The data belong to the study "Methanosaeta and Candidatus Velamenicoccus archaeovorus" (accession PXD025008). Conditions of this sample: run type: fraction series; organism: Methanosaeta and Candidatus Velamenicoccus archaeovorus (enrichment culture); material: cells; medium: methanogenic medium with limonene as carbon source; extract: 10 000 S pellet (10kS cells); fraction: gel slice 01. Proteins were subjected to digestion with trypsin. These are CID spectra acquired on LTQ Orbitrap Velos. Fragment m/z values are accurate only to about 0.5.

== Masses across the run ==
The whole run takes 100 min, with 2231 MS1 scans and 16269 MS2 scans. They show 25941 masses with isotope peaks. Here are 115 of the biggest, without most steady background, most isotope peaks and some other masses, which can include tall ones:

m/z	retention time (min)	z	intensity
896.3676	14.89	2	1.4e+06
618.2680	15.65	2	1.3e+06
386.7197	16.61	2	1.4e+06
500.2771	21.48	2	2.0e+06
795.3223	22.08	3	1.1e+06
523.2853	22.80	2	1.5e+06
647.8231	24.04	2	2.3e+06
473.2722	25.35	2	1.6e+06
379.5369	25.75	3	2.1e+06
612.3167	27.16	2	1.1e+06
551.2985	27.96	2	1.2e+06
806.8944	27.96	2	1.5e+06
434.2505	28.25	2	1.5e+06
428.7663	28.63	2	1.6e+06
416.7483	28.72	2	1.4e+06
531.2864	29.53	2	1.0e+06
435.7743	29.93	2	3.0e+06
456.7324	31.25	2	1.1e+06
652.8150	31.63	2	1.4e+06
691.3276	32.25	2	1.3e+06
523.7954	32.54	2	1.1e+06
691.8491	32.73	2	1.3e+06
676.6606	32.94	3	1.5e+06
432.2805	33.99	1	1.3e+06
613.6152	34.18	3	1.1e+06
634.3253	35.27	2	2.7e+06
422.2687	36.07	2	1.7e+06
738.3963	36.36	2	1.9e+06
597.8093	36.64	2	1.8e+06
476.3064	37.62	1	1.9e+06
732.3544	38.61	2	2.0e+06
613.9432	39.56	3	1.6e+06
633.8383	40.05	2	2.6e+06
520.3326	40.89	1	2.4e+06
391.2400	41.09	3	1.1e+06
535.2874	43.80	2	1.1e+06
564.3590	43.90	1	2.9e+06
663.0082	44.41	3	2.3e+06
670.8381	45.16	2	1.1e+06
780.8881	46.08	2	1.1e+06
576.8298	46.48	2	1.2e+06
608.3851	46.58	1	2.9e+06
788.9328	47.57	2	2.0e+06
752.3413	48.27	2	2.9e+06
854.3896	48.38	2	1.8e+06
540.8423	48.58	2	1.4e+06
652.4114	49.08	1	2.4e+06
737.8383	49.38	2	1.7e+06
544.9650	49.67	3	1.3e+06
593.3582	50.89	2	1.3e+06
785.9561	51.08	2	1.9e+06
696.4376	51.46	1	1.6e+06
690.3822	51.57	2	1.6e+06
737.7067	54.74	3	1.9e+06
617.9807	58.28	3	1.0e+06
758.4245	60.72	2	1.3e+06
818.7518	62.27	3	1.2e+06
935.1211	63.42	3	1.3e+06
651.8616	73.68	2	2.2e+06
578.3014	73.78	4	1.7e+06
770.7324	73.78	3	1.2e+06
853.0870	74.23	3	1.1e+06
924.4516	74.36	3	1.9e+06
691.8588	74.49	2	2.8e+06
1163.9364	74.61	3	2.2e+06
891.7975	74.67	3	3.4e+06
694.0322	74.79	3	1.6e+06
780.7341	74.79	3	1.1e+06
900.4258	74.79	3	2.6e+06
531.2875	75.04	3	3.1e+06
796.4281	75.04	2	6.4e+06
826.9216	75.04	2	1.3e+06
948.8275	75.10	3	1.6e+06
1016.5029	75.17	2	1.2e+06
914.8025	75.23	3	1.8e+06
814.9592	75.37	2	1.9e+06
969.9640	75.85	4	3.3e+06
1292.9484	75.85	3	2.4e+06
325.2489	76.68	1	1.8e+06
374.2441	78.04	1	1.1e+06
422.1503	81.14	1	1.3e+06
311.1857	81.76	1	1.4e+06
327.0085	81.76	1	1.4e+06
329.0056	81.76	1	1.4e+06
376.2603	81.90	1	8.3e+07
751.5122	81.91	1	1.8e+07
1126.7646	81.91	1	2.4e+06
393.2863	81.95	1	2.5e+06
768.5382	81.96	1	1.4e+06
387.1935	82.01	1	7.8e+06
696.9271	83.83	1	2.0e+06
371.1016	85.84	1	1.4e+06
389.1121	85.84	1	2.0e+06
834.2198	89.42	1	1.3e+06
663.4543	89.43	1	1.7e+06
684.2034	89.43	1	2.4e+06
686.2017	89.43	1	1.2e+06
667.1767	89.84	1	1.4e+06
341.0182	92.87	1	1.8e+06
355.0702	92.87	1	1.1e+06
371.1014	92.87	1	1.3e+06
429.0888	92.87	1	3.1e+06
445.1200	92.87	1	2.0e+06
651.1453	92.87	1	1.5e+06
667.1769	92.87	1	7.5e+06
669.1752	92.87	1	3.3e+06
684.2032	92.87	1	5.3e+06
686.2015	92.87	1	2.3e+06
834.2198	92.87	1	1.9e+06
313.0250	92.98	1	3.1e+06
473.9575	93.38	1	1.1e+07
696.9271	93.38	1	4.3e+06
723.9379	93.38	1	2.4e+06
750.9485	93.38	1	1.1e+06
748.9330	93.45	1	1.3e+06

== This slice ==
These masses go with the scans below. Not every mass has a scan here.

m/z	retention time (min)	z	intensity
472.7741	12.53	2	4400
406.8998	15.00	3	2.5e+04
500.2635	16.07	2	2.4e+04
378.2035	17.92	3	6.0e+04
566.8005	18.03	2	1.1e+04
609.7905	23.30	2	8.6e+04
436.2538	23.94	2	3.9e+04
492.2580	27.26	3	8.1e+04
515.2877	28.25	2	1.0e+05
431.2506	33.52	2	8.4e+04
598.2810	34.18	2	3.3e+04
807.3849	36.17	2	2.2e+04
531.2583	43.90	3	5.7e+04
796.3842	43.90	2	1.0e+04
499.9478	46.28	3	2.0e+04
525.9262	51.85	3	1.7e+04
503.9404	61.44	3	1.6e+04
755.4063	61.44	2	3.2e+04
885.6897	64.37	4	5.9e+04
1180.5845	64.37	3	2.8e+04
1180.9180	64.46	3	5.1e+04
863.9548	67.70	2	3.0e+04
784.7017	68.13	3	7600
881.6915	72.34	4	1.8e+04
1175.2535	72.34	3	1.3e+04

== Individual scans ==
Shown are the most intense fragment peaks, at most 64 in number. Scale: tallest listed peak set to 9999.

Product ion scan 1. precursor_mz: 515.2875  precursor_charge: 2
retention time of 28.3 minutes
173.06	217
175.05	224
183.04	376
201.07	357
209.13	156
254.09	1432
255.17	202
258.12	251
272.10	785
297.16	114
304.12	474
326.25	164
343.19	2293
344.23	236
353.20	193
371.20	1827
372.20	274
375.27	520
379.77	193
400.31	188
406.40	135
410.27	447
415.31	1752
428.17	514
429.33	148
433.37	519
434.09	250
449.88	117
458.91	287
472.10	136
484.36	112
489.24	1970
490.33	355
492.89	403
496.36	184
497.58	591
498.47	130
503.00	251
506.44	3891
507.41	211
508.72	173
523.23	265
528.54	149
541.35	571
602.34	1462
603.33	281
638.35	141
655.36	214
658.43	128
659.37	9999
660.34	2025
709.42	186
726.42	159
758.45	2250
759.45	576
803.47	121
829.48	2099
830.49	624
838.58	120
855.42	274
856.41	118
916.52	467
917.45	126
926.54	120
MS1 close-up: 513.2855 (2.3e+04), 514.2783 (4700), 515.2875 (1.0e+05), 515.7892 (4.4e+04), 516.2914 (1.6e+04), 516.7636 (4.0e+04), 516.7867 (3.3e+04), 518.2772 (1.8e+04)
Candidate peptides:
* LSAVGLNAER 0.99
Fragment assignments:
  173.06 a2
  175.05 y1
  183.04 b2-H2O
  201.07 b2
  254.09 b3-H2O
  272.10 b3
  304.12 y2
  343.19 a4
  371.20 b4
  372.20 b4 13C
  375.27 y3
  410.27 b5-H2O
  415.31 y8²⁺
  428.17 b5
  429.33 b5 13C
  458.91 y9²⁺
  489.24 y4
  490.33 y4 13C
  506.44 precursor-H2O²⁺
  541.35 b6
  602.34 y5
  603.33 y5 13C
  655.36 b7
  659.37 y6
  660.34 y6 13C
  758.45 y7
  759.45 y7 13C
  829.48 y8
  830.49 y8 13C
  855.42 b9
  856.41 b9 13C
  916.52 y9
  917.45 y9 13C

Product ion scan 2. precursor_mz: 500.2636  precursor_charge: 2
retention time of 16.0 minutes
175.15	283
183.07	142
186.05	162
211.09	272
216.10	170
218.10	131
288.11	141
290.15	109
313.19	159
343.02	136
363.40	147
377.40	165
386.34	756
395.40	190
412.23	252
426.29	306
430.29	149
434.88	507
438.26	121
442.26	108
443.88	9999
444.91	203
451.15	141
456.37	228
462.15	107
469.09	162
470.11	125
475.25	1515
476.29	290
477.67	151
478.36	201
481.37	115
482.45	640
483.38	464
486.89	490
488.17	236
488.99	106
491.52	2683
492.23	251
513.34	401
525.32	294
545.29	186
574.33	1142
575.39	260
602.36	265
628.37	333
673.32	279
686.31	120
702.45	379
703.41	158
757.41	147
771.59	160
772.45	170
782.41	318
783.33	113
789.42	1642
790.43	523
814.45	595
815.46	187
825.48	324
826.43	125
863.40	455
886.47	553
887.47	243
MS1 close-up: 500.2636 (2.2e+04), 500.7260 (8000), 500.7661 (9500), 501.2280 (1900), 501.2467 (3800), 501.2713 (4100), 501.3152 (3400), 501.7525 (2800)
Candidate peptides:
* IPSQVGQDR 0.99
Fragment assignments:
  175.15 y1
  211.09 b2
  426.29 b4
  443.88 y8²⁺
  475.25 y4
  476.29 y4 13C
  491.52 precursor-H2O²⁺
  525.32 b5
  574.33 y5
  575.39 y5 13C
  702.45 y6
  703.41 y6 13C
  789.42 y7
  790.43 y7 13C
  825.48 b8
  826.43 b8 13C
  886.47 y8
  887.47 y8 13C

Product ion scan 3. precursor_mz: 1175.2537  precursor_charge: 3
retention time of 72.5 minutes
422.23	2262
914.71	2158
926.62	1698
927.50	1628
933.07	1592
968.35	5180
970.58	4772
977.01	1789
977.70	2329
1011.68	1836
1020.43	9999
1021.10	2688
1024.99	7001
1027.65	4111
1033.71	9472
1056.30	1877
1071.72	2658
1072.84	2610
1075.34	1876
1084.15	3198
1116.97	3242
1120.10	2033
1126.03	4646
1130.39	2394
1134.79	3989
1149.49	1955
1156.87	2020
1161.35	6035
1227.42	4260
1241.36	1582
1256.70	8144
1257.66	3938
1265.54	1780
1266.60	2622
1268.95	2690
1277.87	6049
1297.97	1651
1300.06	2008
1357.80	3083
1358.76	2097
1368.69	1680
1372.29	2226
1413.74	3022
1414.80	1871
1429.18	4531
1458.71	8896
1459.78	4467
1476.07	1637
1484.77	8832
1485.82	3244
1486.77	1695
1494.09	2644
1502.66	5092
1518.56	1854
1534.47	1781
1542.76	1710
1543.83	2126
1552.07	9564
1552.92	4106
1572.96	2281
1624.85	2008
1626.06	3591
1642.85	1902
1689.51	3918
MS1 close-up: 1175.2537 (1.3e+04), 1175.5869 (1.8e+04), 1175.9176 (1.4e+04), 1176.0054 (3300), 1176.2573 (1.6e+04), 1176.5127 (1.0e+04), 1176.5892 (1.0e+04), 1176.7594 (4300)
Candidate peptides:
* AGGHSFGGVGVTPAAFAPQATAITTANTGMNFVFQK 0.90
Fragment assignments:
  422.23 y3
  926.62 b11
  970.58 y8
  977.01 b22²⁺
  1011.68 y19-H2O²⁺
  1020.43 y19²⁺
  1027.65 b12
  1033.71 b23²⁺
  1056.30 y20²⁺
  1071.72 y9
  1075.34 b24-H2O²⁺
  1084.15 b24²⁺
  1134.79 b25²⁺
  1161.35 b26-H2O²⁺
  1227.42 b27²⁺
  1256.70 y11
  1257.66 y11 13C
  1266.60 b15
  1268.95 b28-H2O²⁺
  1277.87 b28²⁺
  1300.06 y25²⁺
  1357.80 y12
  1358.76 y12 13C
  1413.74 b16
  1414.80 b16 13C
  1429.18 b31²⁺
  1458.71 y13
  1459.78 y13 13C
  1484.77 b17
  1485.82 b17 13C
  1502.66 b32²⁺
  1542.76 b33-H2O²⁺
  1552.07 b33²⁺
  1624.85 y15-H2O
  1642.85 y15
  1689.51 b35²⁺

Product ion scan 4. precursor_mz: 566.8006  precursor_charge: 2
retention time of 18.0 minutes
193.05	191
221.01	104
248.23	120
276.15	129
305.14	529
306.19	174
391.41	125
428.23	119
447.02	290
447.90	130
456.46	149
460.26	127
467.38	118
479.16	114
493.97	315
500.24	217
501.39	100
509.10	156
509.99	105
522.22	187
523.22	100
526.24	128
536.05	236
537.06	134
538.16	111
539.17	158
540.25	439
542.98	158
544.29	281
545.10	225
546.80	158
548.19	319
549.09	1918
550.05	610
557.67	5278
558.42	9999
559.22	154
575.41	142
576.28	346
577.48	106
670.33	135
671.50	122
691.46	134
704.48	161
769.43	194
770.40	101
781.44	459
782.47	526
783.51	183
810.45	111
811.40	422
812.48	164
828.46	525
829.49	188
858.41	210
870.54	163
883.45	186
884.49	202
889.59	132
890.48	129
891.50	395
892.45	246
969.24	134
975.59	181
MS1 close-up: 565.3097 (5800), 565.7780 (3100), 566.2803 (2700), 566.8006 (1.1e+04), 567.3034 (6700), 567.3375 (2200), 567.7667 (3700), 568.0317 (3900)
Candidate peptides:
* QLSIDRDTGK 0.90
Fragment assignments:
  305.14 y3
  540.25 b5-NH3
  557.67 precursor-H2O²⁺
  576.28 y5
  811.40 b7-NH3
  812.48 b7-NH3 13C
  828.46 b7
  829.49 b7 13C
  891.50 y8
  892.45 y8 13C

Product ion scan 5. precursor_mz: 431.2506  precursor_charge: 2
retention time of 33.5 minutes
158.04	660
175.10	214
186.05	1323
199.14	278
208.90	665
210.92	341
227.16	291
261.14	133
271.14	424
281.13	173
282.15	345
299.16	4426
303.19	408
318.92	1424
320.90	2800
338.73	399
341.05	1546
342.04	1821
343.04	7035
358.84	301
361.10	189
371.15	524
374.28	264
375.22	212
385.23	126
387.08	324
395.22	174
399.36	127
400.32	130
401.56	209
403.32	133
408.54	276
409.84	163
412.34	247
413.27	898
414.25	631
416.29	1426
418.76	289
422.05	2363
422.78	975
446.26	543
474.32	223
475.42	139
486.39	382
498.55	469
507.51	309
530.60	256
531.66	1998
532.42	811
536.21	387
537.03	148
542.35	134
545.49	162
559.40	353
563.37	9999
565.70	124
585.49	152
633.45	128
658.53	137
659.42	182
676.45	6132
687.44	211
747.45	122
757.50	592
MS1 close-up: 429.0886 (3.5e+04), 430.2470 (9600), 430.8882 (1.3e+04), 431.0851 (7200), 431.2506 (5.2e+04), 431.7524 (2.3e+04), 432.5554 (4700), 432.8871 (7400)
Candidate peptides:
* NAIFLQR 0.99
Fragment assignments:
  175.10 y1
  186.05 b2
  271.14 a3
  299.16 b3
  303.19 y2
  338.73 y5²⁺
  374.28 y6²⁺
  416.29 y3
  422.05 precursor-H2O²⁺
  446.26 b4
  559.40 b5
  563.37 y4
  676.45 y5
  687.44 b6

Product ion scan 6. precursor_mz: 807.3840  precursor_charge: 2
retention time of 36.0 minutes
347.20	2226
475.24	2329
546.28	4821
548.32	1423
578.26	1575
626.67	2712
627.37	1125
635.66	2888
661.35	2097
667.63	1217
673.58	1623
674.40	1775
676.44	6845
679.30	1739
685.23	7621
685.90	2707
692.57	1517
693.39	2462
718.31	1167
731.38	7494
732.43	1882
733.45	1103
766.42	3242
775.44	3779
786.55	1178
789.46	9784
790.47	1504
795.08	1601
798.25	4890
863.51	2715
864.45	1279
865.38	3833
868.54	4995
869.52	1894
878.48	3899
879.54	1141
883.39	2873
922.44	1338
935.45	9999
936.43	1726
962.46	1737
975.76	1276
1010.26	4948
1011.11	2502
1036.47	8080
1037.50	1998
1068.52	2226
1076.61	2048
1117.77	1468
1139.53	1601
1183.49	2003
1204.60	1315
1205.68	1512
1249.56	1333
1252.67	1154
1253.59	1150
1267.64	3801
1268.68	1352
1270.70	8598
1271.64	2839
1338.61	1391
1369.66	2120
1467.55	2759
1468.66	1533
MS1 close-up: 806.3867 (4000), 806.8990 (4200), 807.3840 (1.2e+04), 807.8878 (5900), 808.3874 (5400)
Candidate peptides:
* MIVSM[Oxidation]TGFGQAQAEK 0.99
Fragment assignments:
  347.20 y3
  475.24 y4
  546.28 y5
  578.26 b5
  661.35 b6-H2O
  674.40 y6
  679.30 b6
  685.23 y13²⁺
  718.31 b7-H2O
  731.38 y7
  732.43 y7 13C
  798.25 precursor-H2O²⁺
  865.38 b8-H2O
  878.48 y8
  879.54 y8 13C
  883.39 b8
  922.44 b9-H2O
  935.45 y9
  936.43 y9 13C
  1036.47 y10
  1037.50 y10 13C
  1068.52 b10
  1139.53 b11
  1183.49 y11
  1249.56 b12-H2O
  1267.64 b12
  1268.68 b12 13C
  1270.70 y12
  1271.64 y12 13C
  1338.61 b13
  1369.66 y13
  1467.55 b14
  1468.66 b14 13C

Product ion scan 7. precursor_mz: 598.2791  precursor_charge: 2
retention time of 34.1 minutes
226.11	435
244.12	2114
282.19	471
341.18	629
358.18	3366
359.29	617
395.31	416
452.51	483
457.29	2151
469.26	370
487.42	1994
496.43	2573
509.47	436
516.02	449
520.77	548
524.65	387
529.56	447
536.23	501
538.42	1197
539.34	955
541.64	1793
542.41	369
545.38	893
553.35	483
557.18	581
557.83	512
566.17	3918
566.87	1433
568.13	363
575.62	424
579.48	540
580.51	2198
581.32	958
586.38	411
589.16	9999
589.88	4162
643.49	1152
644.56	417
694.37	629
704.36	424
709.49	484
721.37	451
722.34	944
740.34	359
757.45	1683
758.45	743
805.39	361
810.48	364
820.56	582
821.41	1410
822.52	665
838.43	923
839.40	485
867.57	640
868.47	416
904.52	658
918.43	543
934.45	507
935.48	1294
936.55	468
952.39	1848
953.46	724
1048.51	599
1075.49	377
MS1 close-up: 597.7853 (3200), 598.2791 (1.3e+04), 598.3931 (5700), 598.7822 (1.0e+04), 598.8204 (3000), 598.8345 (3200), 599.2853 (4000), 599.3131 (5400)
Candidate peptides:
* FGSM[Oxidation]NWVNPK 0.99
Fragment assignments:
  226.11 y2-H2O
  244.12 y2
  341.18 y3-NH3
  358.18 y3
  359.29 y3 13C
  457.29 y4
  487.42 y8-H2O²⁺
  496.43 y8²⁺
  536.23 b5-NH3
  553.35 b5
  589.16 precursor-H2O²⁺
  643.49 y5
  644.56 y5 13C
  721.37 b6-H2O
  722.34 b6-NH3
  740.34 y6-NH3
  757.45 y6
  758.45 y6 13C
  821.41 b7-NH3
  822.52 b7-NH3 13C
  838.43 b7
  839.40 b7 13C
  904.52 y7
  934.45 b8-H2O
  935.48 b8-NH3
  936.55 b8-NH3 13C
  952.39 b8
  953.46 b8 13C
  1048.51 y9

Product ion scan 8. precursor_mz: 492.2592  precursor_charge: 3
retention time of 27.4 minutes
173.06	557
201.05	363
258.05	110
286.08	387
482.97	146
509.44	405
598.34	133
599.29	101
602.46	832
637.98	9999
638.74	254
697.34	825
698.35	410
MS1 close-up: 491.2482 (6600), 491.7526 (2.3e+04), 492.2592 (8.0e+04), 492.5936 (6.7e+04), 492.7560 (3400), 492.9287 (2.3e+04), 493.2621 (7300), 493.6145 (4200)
Candidate peptides:
* TVAWGATEKEVQR 0.90
Fragment assignments:
  173.06 a2
  201.05 b2
  286.08 y2-NH3
  509.44 y9²⁺
  602.46 y10²⁺
  637.98 y11²⁺

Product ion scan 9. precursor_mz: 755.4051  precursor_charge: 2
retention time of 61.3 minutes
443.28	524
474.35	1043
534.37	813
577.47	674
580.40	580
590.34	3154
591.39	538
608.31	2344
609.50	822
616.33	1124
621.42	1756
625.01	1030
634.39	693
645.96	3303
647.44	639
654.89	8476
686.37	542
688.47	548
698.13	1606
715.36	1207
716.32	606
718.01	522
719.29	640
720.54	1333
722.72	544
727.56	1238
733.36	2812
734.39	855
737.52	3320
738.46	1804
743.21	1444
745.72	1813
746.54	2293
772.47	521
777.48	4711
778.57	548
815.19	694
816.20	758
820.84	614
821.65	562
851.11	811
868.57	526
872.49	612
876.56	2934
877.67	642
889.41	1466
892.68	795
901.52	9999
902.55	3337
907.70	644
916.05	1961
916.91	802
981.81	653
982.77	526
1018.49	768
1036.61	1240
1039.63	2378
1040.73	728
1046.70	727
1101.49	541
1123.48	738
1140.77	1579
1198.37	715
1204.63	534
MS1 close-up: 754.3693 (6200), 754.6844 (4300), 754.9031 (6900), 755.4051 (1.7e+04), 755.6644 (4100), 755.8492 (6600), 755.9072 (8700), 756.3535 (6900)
Candidate peptides:
* SNPATYVGVFSVIR 0.99
Fragment assignments:
  443.28 a5
  474.35 y4
  616.33 b6-H2O
  621.42 y5
  634.39 b6
  645.96 y12-H2O²⁺
  654.89 y12²⁺
  715.36 b7-H2O
  720.54 y6
  733.36 b7
  734.39 b7 13C
  746.54 precursor-H2O²⁺
  772.47 b8-H2O
  777.48 y7
  778.57 y7 13C
  872.49 b9-NH3
  876.56 y8
  877.67 y8 13C
  889.41 b9
  1018.49 b10-H2O
  1036.61 b10
  1039.63 y9
  1040.73 y9 13C
  1123.48 b11
  1140.77 y10
  1204.63 b12-H2O

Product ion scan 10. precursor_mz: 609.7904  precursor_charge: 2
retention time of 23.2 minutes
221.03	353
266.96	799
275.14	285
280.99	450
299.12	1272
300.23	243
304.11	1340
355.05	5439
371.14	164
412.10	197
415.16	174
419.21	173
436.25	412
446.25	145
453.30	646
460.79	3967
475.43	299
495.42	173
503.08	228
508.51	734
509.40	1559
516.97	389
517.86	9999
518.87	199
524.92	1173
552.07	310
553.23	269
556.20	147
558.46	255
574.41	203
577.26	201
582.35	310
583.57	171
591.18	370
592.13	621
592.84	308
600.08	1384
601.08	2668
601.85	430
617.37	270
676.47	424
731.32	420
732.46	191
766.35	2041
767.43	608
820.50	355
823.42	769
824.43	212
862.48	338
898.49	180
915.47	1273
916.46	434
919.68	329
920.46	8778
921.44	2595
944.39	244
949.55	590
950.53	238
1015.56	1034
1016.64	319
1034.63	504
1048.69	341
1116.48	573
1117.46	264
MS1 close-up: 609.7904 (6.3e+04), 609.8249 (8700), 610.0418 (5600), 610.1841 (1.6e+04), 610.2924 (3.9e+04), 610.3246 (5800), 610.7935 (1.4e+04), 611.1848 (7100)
Candidate peptides:
* LANPGPSYDER 0.99
Fragment assignments:
  299.12 b3
  304.11 y2
  419.21 y3
  436.25 b5-NH3
  453.30 b5
  460.79 y8²⁺
  517.86 y9²⁺
  582.35 y4
  601.08 precursor-H2O²⁺
  766.35 y6
  767.43 y6 13C
  823.42 y7
  824.43 y7 13C
  915.47 b9
  916.46 b9 13C
  920.46 y8
  921.44 y8 13C
  1034.63 y9

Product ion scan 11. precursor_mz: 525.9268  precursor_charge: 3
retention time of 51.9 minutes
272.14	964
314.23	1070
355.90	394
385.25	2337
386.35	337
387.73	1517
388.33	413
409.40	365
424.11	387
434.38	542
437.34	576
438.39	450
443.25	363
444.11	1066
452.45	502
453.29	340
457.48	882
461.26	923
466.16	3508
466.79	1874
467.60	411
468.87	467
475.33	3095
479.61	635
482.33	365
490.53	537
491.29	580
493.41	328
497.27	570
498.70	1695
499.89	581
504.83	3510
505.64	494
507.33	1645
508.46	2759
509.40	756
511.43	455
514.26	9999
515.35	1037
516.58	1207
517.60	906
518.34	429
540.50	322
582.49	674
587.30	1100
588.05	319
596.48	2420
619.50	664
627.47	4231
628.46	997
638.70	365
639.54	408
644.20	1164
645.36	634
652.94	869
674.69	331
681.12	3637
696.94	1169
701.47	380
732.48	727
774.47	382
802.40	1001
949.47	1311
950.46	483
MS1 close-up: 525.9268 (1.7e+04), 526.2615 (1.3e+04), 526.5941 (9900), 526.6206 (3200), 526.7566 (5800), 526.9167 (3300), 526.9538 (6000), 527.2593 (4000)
Candidate peptides:
* IDHMFGTM[Oxidation]IEIPR 0.99
Fragment assignments:
  272.14 y2
  314.23 y5²⁺
  385.25 y3
  386.35 y3 13C
  387.73 y6²⁺
  466.79 y8²⁺
  475.33 b8²⁺
  514.26 y4
  515.35 y4 13C
  587.30 b10-H2O²⁺
  596.48 b10²⁺
  627.47 y5
  628.46 y5 13C
  644.20 b5
  645.36 b5 13C
  652.94 b11²⁺
  774.47 y6
  802.40 b7
  949.47 b8
  950.46 b8 13C

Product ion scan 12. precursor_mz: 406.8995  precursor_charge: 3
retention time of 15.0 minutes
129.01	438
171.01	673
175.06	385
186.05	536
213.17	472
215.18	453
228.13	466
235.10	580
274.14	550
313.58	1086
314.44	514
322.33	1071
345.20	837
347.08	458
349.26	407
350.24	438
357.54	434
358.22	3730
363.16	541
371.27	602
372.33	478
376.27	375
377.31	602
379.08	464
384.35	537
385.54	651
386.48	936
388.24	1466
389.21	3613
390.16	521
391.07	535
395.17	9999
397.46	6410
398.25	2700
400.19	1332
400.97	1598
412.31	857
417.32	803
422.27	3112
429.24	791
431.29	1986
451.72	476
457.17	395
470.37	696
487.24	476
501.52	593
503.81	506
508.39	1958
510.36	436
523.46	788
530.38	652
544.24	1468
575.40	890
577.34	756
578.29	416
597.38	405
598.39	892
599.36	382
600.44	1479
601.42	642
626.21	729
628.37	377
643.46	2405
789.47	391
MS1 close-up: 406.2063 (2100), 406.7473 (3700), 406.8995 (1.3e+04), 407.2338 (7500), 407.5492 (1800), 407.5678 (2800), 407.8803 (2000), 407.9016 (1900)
Candidate peptides:
* GKIIYNTAPNK 0.98
Fragment assignments:
  186.05 b2
  345.20 b6²⁺
  358.22 y3
  388.24 y10³⁺
  400.97 precursor-H2O³⁺
  412.31 b4
  422.27 b8-H2O²⁺
  429.24 y4
  431.29 b8²⁺
  508.39 y9-H2O²⁺
  530.38 y5
  575.40 b5

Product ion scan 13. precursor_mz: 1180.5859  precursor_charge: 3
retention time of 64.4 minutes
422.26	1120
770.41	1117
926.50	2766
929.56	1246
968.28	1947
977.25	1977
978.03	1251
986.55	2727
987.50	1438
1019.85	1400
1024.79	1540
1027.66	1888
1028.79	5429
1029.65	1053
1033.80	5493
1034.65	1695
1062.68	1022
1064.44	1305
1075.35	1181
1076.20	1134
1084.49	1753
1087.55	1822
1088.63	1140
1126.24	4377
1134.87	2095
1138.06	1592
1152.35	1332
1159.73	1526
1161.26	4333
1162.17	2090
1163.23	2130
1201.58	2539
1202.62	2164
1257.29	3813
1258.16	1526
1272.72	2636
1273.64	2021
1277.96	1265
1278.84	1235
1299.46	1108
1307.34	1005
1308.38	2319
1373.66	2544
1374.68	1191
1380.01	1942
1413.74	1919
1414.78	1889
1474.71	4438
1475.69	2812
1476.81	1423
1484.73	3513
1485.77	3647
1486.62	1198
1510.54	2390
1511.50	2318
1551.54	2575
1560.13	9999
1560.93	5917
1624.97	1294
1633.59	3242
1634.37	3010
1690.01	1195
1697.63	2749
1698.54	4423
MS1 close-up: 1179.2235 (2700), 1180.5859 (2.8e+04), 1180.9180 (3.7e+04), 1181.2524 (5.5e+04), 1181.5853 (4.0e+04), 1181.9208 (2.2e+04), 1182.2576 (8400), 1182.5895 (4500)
Compared with scan 3, the neutral mass is about 16.00 Da heavier. The peaks in common include scan 3's b16, b17, b22²⁺, b23²⁺, b24²⁺, b25²⁺, b28²⁺ and y3. Shifted by that mass, divided by the ion's charge: scan 3's b32²⁺ to 1510.54, b33²⁺ to 1560.13, y8 to 986.55, y9 to 1087.55, y11 to 1272.72.
Candidate peptides:
* AGGHSFGGVGVTPAAFAPQATAITTANTGM[Oxidation]NFVFQK 0.99
Fragment assignments:
  422.26 y3
  770.41 b9
  926.50 b11
  929.56 y7
  977.25 b22²⁺
  986.55 y8
  987.50 y8 13C
  1027.66 b12
  1028.79 y19²⁺
  1033.80 b23²⁺
  1064.44 y20²⁺
  1084.49 b24²⁺
  1087.55 y9
  1088.63 y9 13C
  1134.87 b25²⁺
  1138.06 y21²⁺ or y34³⁺
  1161.26 b26-H2O²⁺
  1201.58 y10
  1202.62 y10 13C
  1257.29 y24²⁺
  1272.72 y11
  1273.64 y11 13C
  1277.96 b28²⁺
  1373.66 y12
  1374.68 y12 13C
  1380.01 b30²⁺
  1413.74 b16
  1414.78 b16 13C
  1474.71 y13
  1475.69 y13 13C
  1484.73 b17
  1485.77 b17 13C
  1510.54 b32²⁺
  1560.13 b33²⁺
  1633.59 b34²⁺
  1697.63 b35²⁺ or y34-H2O²⁺

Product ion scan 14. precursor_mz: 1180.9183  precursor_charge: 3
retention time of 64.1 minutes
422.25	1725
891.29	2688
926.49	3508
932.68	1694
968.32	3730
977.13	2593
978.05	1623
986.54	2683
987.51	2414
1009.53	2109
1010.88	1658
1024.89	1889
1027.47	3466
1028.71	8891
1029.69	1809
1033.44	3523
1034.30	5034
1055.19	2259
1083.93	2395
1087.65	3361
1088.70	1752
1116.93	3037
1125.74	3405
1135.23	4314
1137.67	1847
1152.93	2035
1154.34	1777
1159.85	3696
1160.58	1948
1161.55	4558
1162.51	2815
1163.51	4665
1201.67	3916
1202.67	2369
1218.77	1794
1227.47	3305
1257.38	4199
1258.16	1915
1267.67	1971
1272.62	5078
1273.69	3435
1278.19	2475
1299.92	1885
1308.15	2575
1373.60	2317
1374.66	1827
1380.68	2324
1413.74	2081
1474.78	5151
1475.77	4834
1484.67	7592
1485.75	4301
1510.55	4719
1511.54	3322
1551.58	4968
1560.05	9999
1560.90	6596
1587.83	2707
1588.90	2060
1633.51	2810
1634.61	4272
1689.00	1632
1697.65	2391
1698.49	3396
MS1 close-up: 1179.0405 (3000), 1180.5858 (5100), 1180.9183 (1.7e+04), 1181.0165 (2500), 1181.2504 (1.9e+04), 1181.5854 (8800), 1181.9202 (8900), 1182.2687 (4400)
Candidate peptides:
* AGGHSFGGVGVTPAAFAPQATAITTANTGM[Oxidation]NFVFQK isolated at M+1 0.85
* other 0.15
Fragment assignments:
  422.25 y3
  891.29 b20²⁺
  926.49 b11
  932.68 b21-H2O²⁺
  977.13 b22²⁺
  986.54 y8
  1009.53 b12-H2O
  1027.47 b12
  1028.71 y19²⁺
  1033.44 b23²⁺
  1055.19 y20-H2O²⁺
  1083.93 b24²⁺
  1087.65 y9
  1088.70 y9 13C
  1125.74 b25-H2O²⁺
  1137.67 y21²⁺
  1201.67 y10
  1202.67 y10 13C
  1227.47 b27²⁺
  1257.38 y24²⁺
  1272.62 y11
  1273.69 y11 13C
  1308.15 y25²⁺
  1373.60 y12
  1374.66 y12 13C
  1413.74 b16
  1474.78 y13
  1475.77 y13 13C
  1484.67 b17
  1485.75 b17 13C
  1510.55 b32²⁺
  1560.05 b33²⁺
  1587.83 y14
  1588.90 y14 13C
  1633.51 b34²⁺
  1697.65 b35²⁺ or y34-H2O²⁺

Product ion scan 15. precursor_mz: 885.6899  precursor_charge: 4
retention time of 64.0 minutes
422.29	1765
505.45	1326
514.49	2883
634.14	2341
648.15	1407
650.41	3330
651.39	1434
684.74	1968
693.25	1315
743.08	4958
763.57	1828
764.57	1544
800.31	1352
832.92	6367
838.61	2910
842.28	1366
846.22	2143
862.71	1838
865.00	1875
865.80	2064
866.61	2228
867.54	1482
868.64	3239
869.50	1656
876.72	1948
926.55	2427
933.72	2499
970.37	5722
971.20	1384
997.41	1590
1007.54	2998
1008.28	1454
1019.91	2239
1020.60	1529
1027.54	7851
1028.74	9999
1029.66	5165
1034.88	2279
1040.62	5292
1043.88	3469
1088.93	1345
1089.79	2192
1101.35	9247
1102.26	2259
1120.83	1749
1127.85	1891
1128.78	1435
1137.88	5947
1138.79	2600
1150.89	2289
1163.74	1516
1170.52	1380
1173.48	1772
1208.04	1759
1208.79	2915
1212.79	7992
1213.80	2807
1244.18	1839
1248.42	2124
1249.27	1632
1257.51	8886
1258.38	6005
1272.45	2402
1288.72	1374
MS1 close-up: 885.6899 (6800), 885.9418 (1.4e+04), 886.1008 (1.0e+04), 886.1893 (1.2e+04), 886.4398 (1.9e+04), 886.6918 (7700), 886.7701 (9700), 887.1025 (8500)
Same neutral mass as scan 13, in a different charge state and at about the same time. Shared peaks include that scan's b11, b12, y3, y11, y19²⁺ and y24²⁺.
Candidate peptides:
* AGGHSFGGVGVTPAAFAPQATAITTANTGM[Oxidation]NFVFQK 0.90
Fragment assignments:
  422.29 y3
  514.49 b12²⁺
  634.14 b15²⁺
  650.41 y5-H2O
  651.39 y5-H2O 13C
  743.08 b17²⁺
  926.55 b11
  1027.54 b12
  1028.74 y19²⁺
  1137.88 y21²⁺
  1170.52 b26²⁺
  1173.48 y22²⁺
  1208.79 y23²⁺
  1257.51 y24²⁺
  1272.45 y11

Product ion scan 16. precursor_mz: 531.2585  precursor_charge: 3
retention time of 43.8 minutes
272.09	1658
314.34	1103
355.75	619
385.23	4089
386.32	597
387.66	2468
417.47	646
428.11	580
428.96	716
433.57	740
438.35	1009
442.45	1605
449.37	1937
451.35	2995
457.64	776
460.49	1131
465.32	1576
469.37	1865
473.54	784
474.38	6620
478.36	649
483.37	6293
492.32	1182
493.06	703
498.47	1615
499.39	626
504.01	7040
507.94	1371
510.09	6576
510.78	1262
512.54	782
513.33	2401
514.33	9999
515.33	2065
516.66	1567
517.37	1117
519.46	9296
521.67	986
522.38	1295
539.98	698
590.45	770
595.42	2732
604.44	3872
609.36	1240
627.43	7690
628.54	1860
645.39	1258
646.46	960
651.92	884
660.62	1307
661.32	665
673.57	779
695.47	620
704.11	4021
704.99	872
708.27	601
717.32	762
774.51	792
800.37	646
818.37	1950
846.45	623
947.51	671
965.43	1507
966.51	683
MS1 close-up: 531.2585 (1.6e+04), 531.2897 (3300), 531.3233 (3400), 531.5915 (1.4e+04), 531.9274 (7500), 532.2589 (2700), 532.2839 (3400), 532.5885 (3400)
Relative to scan 11, this peptide measures about 16.00 Da heavier. Shared peaks include scan 11's y2, y3, y4, y5, y5²⁺, y6 and y6²⁺. Shifted by that mass, divided by the ion's charge: scan 11's b7 to 818.37, b8 to 965.43, b8²⁺ to 483.37, b10²⁺ to 604.44.
Candidate peptides:
* IDHM[Oxidation]FGTM[Oxidation]IEIPR 0.99
Fragment assignments:
  272.09 y2
  314.34 y5²⁺
  385.23 y3
  386.32 y3 13C
  387.66 y6²⁺
  438.35 y7²⁺
  474.38 b8-H2O²⁺
  483.37 b8²⁺
  513.33 b4
  514.33 y4
  515.33 y4 13C
  539.98 b9²⁺
  595.42 b10-H2O²⁺
  604.44 b10²⁺
  609.36 y5-H2O
  627.43 y5
  628.54 y5 13C
  651.92 b11-H2O²⁺
  717.32 b6
  774.51 y6
  800.37 b7-H2O
  818.37 b7
  965.43 b8
  966.51 b8 13C

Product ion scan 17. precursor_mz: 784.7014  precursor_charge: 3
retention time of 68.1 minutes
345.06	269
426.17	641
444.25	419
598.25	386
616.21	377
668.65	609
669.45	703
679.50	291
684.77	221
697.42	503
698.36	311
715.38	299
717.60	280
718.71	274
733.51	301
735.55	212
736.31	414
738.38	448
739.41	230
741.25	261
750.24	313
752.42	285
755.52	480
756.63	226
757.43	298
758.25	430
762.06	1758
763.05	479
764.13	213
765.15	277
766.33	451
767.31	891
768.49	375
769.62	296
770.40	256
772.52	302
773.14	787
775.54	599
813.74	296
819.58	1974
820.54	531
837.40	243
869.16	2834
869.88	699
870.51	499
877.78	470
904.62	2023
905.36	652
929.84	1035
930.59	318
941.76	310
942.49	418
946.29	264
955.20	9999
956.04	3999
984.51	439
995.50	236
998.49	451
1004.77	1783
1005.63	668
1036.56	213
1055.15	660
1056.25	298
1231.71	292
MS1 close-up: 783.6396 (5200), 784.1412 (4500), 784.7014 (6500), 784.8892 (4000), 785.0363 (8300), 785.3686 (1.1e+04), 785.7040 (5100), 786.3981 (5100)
Candidate peptides:
* AGDTVTAVDGEPVRFWEDMTR 0.99
Fragment assignments:
  345.06 b4
  426.17 b5-H2O
  616.21 b7
  715.38 b8
  733.51 y11²⁺
  762.06 y12²⁺
  819.58 y13²⁺
  837.40 y6
  869.16 y14²⁺
  904.62 y15²⁺
  955.20 y16²⁺
  984.51 y7
  1004.77 y17²⁺
  1055.15 y18²⁺

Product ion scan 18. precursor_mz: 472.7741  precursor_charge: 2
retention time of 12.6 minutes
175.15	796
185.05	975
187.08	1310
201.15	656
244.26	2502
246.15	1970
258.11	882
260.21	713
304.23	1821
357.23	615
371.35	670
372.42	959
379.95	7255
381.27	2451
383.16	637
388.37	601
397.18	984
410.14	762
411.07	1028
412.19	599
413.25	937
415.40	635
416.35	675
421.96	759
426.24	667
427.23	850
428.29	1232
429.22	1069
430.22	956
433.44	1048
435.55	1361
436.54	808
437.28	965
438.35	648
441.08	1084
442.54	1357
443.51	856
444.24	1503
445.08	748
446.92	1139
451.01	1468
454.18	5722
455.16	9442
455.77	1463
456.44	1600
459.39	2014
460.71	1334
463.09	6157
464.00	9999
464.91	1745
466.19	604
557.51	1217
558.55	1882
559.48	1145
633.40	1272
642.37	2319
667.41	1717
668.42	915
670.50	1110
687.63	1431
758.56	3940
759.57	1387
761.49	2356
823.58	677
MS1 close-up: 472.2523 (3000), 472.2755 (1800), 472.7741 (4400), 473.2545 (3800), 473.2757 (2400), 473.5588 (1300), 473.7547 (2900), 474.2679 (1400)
Candidate peptides:
* GEAEVALKK 0.98
Fragment assignments:
  187.08 b2
  258.11 b3
  379.95 y7²⁺
  388.37 y3
  459.39 y4
  464.00 precursor-H2O²⁺
  557.51 b6
  558.55 y5
  670.50 b7
  687.63 y6
  758.56 y7
  759.57 y7 13C

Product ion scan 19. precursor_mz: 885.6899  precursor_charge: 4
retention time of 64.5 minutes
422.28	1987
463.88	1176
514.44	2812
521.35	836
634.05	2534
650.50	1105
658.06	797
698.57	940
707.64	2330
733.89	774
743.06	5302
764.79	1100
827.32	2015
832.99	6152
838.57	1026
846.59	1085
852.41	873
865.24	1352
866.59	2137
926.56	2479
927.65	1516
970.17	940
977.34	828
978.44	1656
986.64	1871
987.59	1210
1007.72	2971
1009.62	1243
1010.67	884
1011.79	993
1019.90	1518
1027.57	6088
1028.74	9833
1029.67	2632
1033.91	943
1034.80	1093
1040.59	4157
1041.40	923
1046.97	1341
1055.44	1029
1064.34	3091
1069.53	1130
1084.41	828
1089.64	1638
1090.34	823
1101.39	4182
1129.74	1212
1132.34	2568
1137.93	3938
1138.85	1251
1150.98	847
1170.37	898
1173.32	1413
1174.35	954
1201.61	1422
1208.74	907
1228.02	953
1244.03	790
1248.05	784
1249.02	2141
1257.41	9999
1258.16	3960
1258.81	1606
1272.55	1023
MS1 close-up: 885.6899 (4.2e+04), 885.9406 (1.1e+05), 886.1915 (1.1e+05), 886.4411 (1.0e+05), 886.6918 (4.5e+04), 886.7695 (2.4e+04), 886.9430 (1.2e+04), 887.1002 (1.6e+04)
Same precursor as scan 15 and at about the same time. The peaks in common include scan 15's b17²⁺, b26²⁺, y3, y11, y19²⁺, y22²⁺, y23²⁺ and y24²⁺.
Candidate peptides:
* AGGHSFGGVGVTPAAFAPQATAITTANTGM[Oxidation]NFVFQK 0.90
Fragment assignments:
  422.28 y3
  463.88 b11²⁺
  514.44 b12²⁺
  521.35 y4
  634.05 b15²⁺
  707.64 b16²⁺
  733.89 b17-H2O²⁺
  743.06 b17²⁺
  846.59 b19-H2O²⁺
  926.56 b11
  927.65 b11 13C
  977.34 b22²⁺
  986.64 y8
  987.59 y8 13C
  1027.57 b12
  1028.74 y19²⁺
  1033.91 b23²⁺
  1064.34 y20²⁺
  1069.53 y9-H2O
  1084.41 b24²⁺
  1137.93 y21²⁺ or y34³⁺
  1170.37 b26²⁺
  1173.32 y22²⁺
  1201.61 y10
  1208.74 y23²⁺
  1248.05 y24-H2O²⁺
  1257.41 y24²⁺
  1272.55 y11

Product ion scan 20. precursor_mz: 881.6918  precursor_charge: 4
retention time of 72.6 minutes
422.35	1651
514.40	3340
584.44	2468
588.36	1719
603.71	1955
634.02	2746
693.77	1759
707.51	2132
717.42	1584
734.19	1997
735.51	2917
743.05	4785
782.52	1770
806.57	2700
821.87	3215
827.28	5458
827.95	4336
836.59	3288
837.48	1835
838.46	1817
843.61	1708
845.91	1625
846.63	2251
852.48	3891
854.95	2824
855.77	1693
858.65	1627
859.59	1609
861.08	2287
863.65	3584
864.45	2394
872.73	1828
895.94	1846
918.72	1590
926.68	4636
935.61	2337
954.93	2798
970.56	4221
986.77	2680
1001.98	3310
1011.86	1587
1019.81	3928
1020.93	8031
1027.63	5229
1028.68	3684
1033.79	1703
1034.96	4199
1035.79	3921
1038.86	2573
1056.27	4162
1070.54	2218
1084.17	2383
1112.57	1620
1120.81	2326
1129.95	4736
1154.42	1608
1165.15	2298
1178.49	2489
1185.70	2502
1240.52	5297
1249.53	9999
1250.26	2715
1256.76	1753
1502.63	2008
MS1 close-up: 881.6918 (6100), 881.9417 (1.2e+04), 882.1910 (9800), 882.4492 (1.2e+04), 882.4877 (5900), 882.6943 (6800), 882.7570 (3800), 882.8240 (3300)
Same neutral mass as scan 3, in a different charge state and at about the same time. Shared peaks include that scan's b12, b23²⁺, b24²⁺, b32²⁺, y3, y8, y11 and y20²⁺.
Candidate peptides:
* AGGHSFGGVGVTPAAFAPQATAITTANTGMNFVFQK 0.99
Fragment assignments:
  422.35 y3
  514.40 b12²⁺
  634.02 b15²⁺
  707.51 b16²⁺
  743.05 b17²⁺
  782.52 y6
  827.28 b10
  846.63 b19-H2O²⁺
  872.73 y16²⁺
  926.68 b11
  970.56 y8
  1020.93 y19²⁺
  1027.63 b12
  1028.68 b12 13C
  1033.79 b23²⁺
  1056.27 y20²⁺
  1084.17 b24²⁺
  1120.81 y21-H2O²⁺
  1129.95 y21²⁺
  1165.15 y22²⁺
  1185.70 y10
  1249.53 y24²⁺
  1256.76 y11
  1502.63 b32²⁺

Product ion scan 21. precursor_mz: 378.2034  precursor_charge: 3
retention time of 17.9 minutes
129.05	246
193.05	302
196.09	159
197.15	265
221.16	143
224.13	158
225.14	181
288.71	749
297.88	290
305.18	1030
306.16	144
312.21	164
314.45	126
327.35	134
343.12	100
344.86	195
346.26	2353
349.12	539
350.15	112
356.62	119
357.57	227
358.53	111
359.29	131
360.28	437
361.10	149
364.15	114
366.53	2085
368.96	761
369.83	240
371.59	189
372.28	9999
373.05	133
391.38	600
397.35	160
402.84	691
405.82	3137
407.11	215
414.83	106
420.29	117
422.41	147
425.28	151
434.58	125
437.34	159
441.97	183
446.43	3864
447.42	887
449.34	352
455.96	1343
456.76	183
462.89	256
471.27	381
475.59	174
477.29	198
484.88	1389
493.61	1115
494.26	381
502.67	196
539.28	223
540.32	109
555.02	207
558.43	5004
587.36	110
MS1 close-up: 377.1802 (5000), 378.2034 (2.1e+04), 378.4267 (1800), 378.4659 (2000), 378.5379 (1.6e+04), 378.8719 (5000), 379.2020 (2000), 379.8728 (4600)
Candidate peptides:
* QLSIDRDTGK 0.99
Fragment assignments:
  129.05 y1-H2O
  288.71 y5²⁺
  305.18 y3
  346.26 y6²⁺
  372.28 precursor-H2O³⁺
  402.84 y7²⁺
  405.82 b7-H2O²⁺
  446.43 y8²⁺
  484.88 b9-H2O²⁺
  493.61 b9²⁺
  539.28 b5-H2O

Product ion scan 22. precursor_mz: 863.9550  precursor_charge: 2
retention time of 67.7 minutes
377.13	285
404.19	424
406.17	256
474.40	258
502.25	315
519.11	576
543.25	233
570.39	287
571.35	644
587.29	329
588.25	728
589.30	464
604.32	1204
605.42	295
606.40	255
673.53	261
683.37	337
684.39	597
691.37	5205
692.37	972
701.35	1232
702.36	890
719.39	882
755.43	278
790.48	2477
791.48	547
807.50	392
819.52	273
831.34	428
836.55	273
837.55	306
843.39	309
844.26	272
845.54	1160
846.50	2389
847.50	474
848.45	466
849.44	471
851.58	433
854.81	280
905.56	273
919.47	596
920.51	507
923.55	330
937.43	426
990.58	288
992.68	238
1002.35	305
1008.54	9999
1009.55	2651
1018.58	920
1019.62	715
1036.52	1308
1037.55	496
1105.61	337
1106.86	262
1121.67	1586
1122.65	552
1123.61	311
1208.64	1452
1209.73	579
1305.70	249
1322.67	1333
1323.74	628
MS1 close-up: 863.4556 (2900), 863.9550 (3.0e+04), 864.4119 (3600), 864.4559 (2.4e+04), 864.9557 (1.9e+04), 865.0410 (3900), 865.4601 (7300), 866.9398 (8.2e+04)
Candidate peptides:
* LSGFNSIFAVSSIDAAK 0.99
Fragment assignments:
  377.13 a4
  404.19 y4
  502.25 b5-NH3
  587.29 y6-NH3
  588.25 b6-H2O
  604.32 y6
  605.42 y6 13C
  691.37 y7
  692.37 y7 13C
  701.35 b7-H2O
  719.39 b7
  790.48 y8
  791.48 y8 13C
  807.50 y16²⁺
  843.39 y9-H2O
  849.44 b8-NH3
  919.47 b9-H2O
  937.43 b9
  990.58 y10-H2O
  1008.54 y10
  1009.55 y10 13C
  1018.58 b10-H2O
  1036.52 b10
  1037.55 b10 13C
  1105.61 b11-H2O
  1121.67 y11
  1122.65 y11 13C
  1123.61 b11
  1208.64 y12
  1209.73 y12 13C
  1322.67 y13
  1323.74 b13

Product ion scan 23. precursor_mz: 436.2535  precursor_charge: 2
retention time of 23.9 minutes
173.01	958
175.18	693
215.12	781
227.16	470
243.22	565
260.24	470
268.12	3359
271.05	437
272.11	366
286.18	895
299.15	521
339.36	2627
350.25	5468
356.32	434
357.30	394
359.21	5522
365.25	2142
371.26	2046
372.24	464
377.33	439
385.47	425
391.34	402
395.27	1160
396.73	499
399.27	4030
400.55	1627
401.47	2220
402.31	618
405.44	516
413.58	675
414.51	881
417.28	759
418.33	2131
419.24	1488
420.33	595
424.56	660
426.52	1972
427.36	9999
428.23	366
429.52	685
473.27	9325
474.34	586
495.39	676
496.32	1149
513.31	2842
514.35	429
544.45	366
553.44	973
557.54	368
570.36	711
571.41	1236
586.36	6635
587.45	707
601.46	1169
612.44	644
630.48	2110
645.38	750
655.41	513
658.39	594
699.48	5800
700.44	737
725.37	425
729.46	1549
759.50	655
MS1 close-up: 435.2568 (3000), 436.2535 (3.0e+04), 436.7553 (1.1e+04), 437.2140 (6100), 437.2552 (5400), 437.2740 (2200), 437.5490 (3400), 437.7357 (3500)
Candidate peptides:
* ATLLNPSR 0.90
Fragment assignments:
  173.01 b2
  175.18 y1
  268.12 b3-H2O
  286.18 b3
  350.25 y6²⁺
  359.21 y3
  371.26 a4
  399.27 b4
  427.36 precursor-H2O²⁺
  473.27 y4
  474.34 y4 13C
  495.39 b5-H2O
  496.32 b5-NH3
  513.31 b5
  514.35 b5 13C
  586.36 y5
  587.45 y5 13C
  699.48 y6
  700.44 y6 13C

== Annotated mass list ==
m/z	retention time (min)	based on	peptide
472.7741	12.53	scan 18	GEAEVALKK
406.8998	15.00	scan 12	GKIIYNTAPNK
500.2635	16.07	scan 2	IPSQVGQDR
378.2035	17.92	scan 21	QLSIDRDTGK
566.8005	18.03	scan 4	QLSIDRDTGK
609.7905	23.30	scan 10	LANPGPSYDER
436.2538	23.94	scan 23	ATLLNPSR
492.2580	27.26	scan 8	TVAWGATEKEVQR
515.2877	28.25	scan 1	LSAVGLNAER
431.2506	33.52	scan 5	NAIFLQR
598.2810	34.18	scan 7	FGSM[Oxidation]NWVNPK
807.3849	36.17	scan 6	MIVSM[Oxidation]TGFGQAQAEK
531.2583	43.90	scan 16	IDHM[Oxidation]FGTM[Oxidation]IEIPR
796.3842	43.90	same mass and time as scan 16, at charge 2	IDHM[Oxidation]FGTM[Oxidation]IEIPR
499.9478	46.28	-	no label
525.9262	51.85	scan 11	IDHMFGTM[Oxidation]IEIPR
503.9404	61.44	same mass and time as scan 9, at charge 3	SNPATYVGVFSVIR
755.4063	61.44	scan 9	SNPATYVGVFSVIR
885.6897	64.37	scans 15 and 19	AGGHSFGGVGVTPAAFAPQATAITTANTGM[Oxidation]NFVFQK
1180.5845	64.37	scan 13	AGGHSFGGVGVTPAAFAPQATAITTANTGM[Oxidation]NFVFQK
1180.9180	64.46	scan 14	AGGHSFGGVGVTPAAFAPQATAITTANTGM[Oxidation]NFVFQK isolated at M+1
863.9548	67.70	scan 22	LSGFNSIFAVSSIDAAK
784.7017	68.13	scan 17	AGDTVTAVDGEPVRFWEDMTR
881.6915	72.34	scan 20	AGGHSFGGVGVTPAAFAPQATAITTANTGMNFVFQK
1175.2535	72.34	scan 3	AGGHSFGGVGVTPAAFAPQATAITTANTGMNFVFQK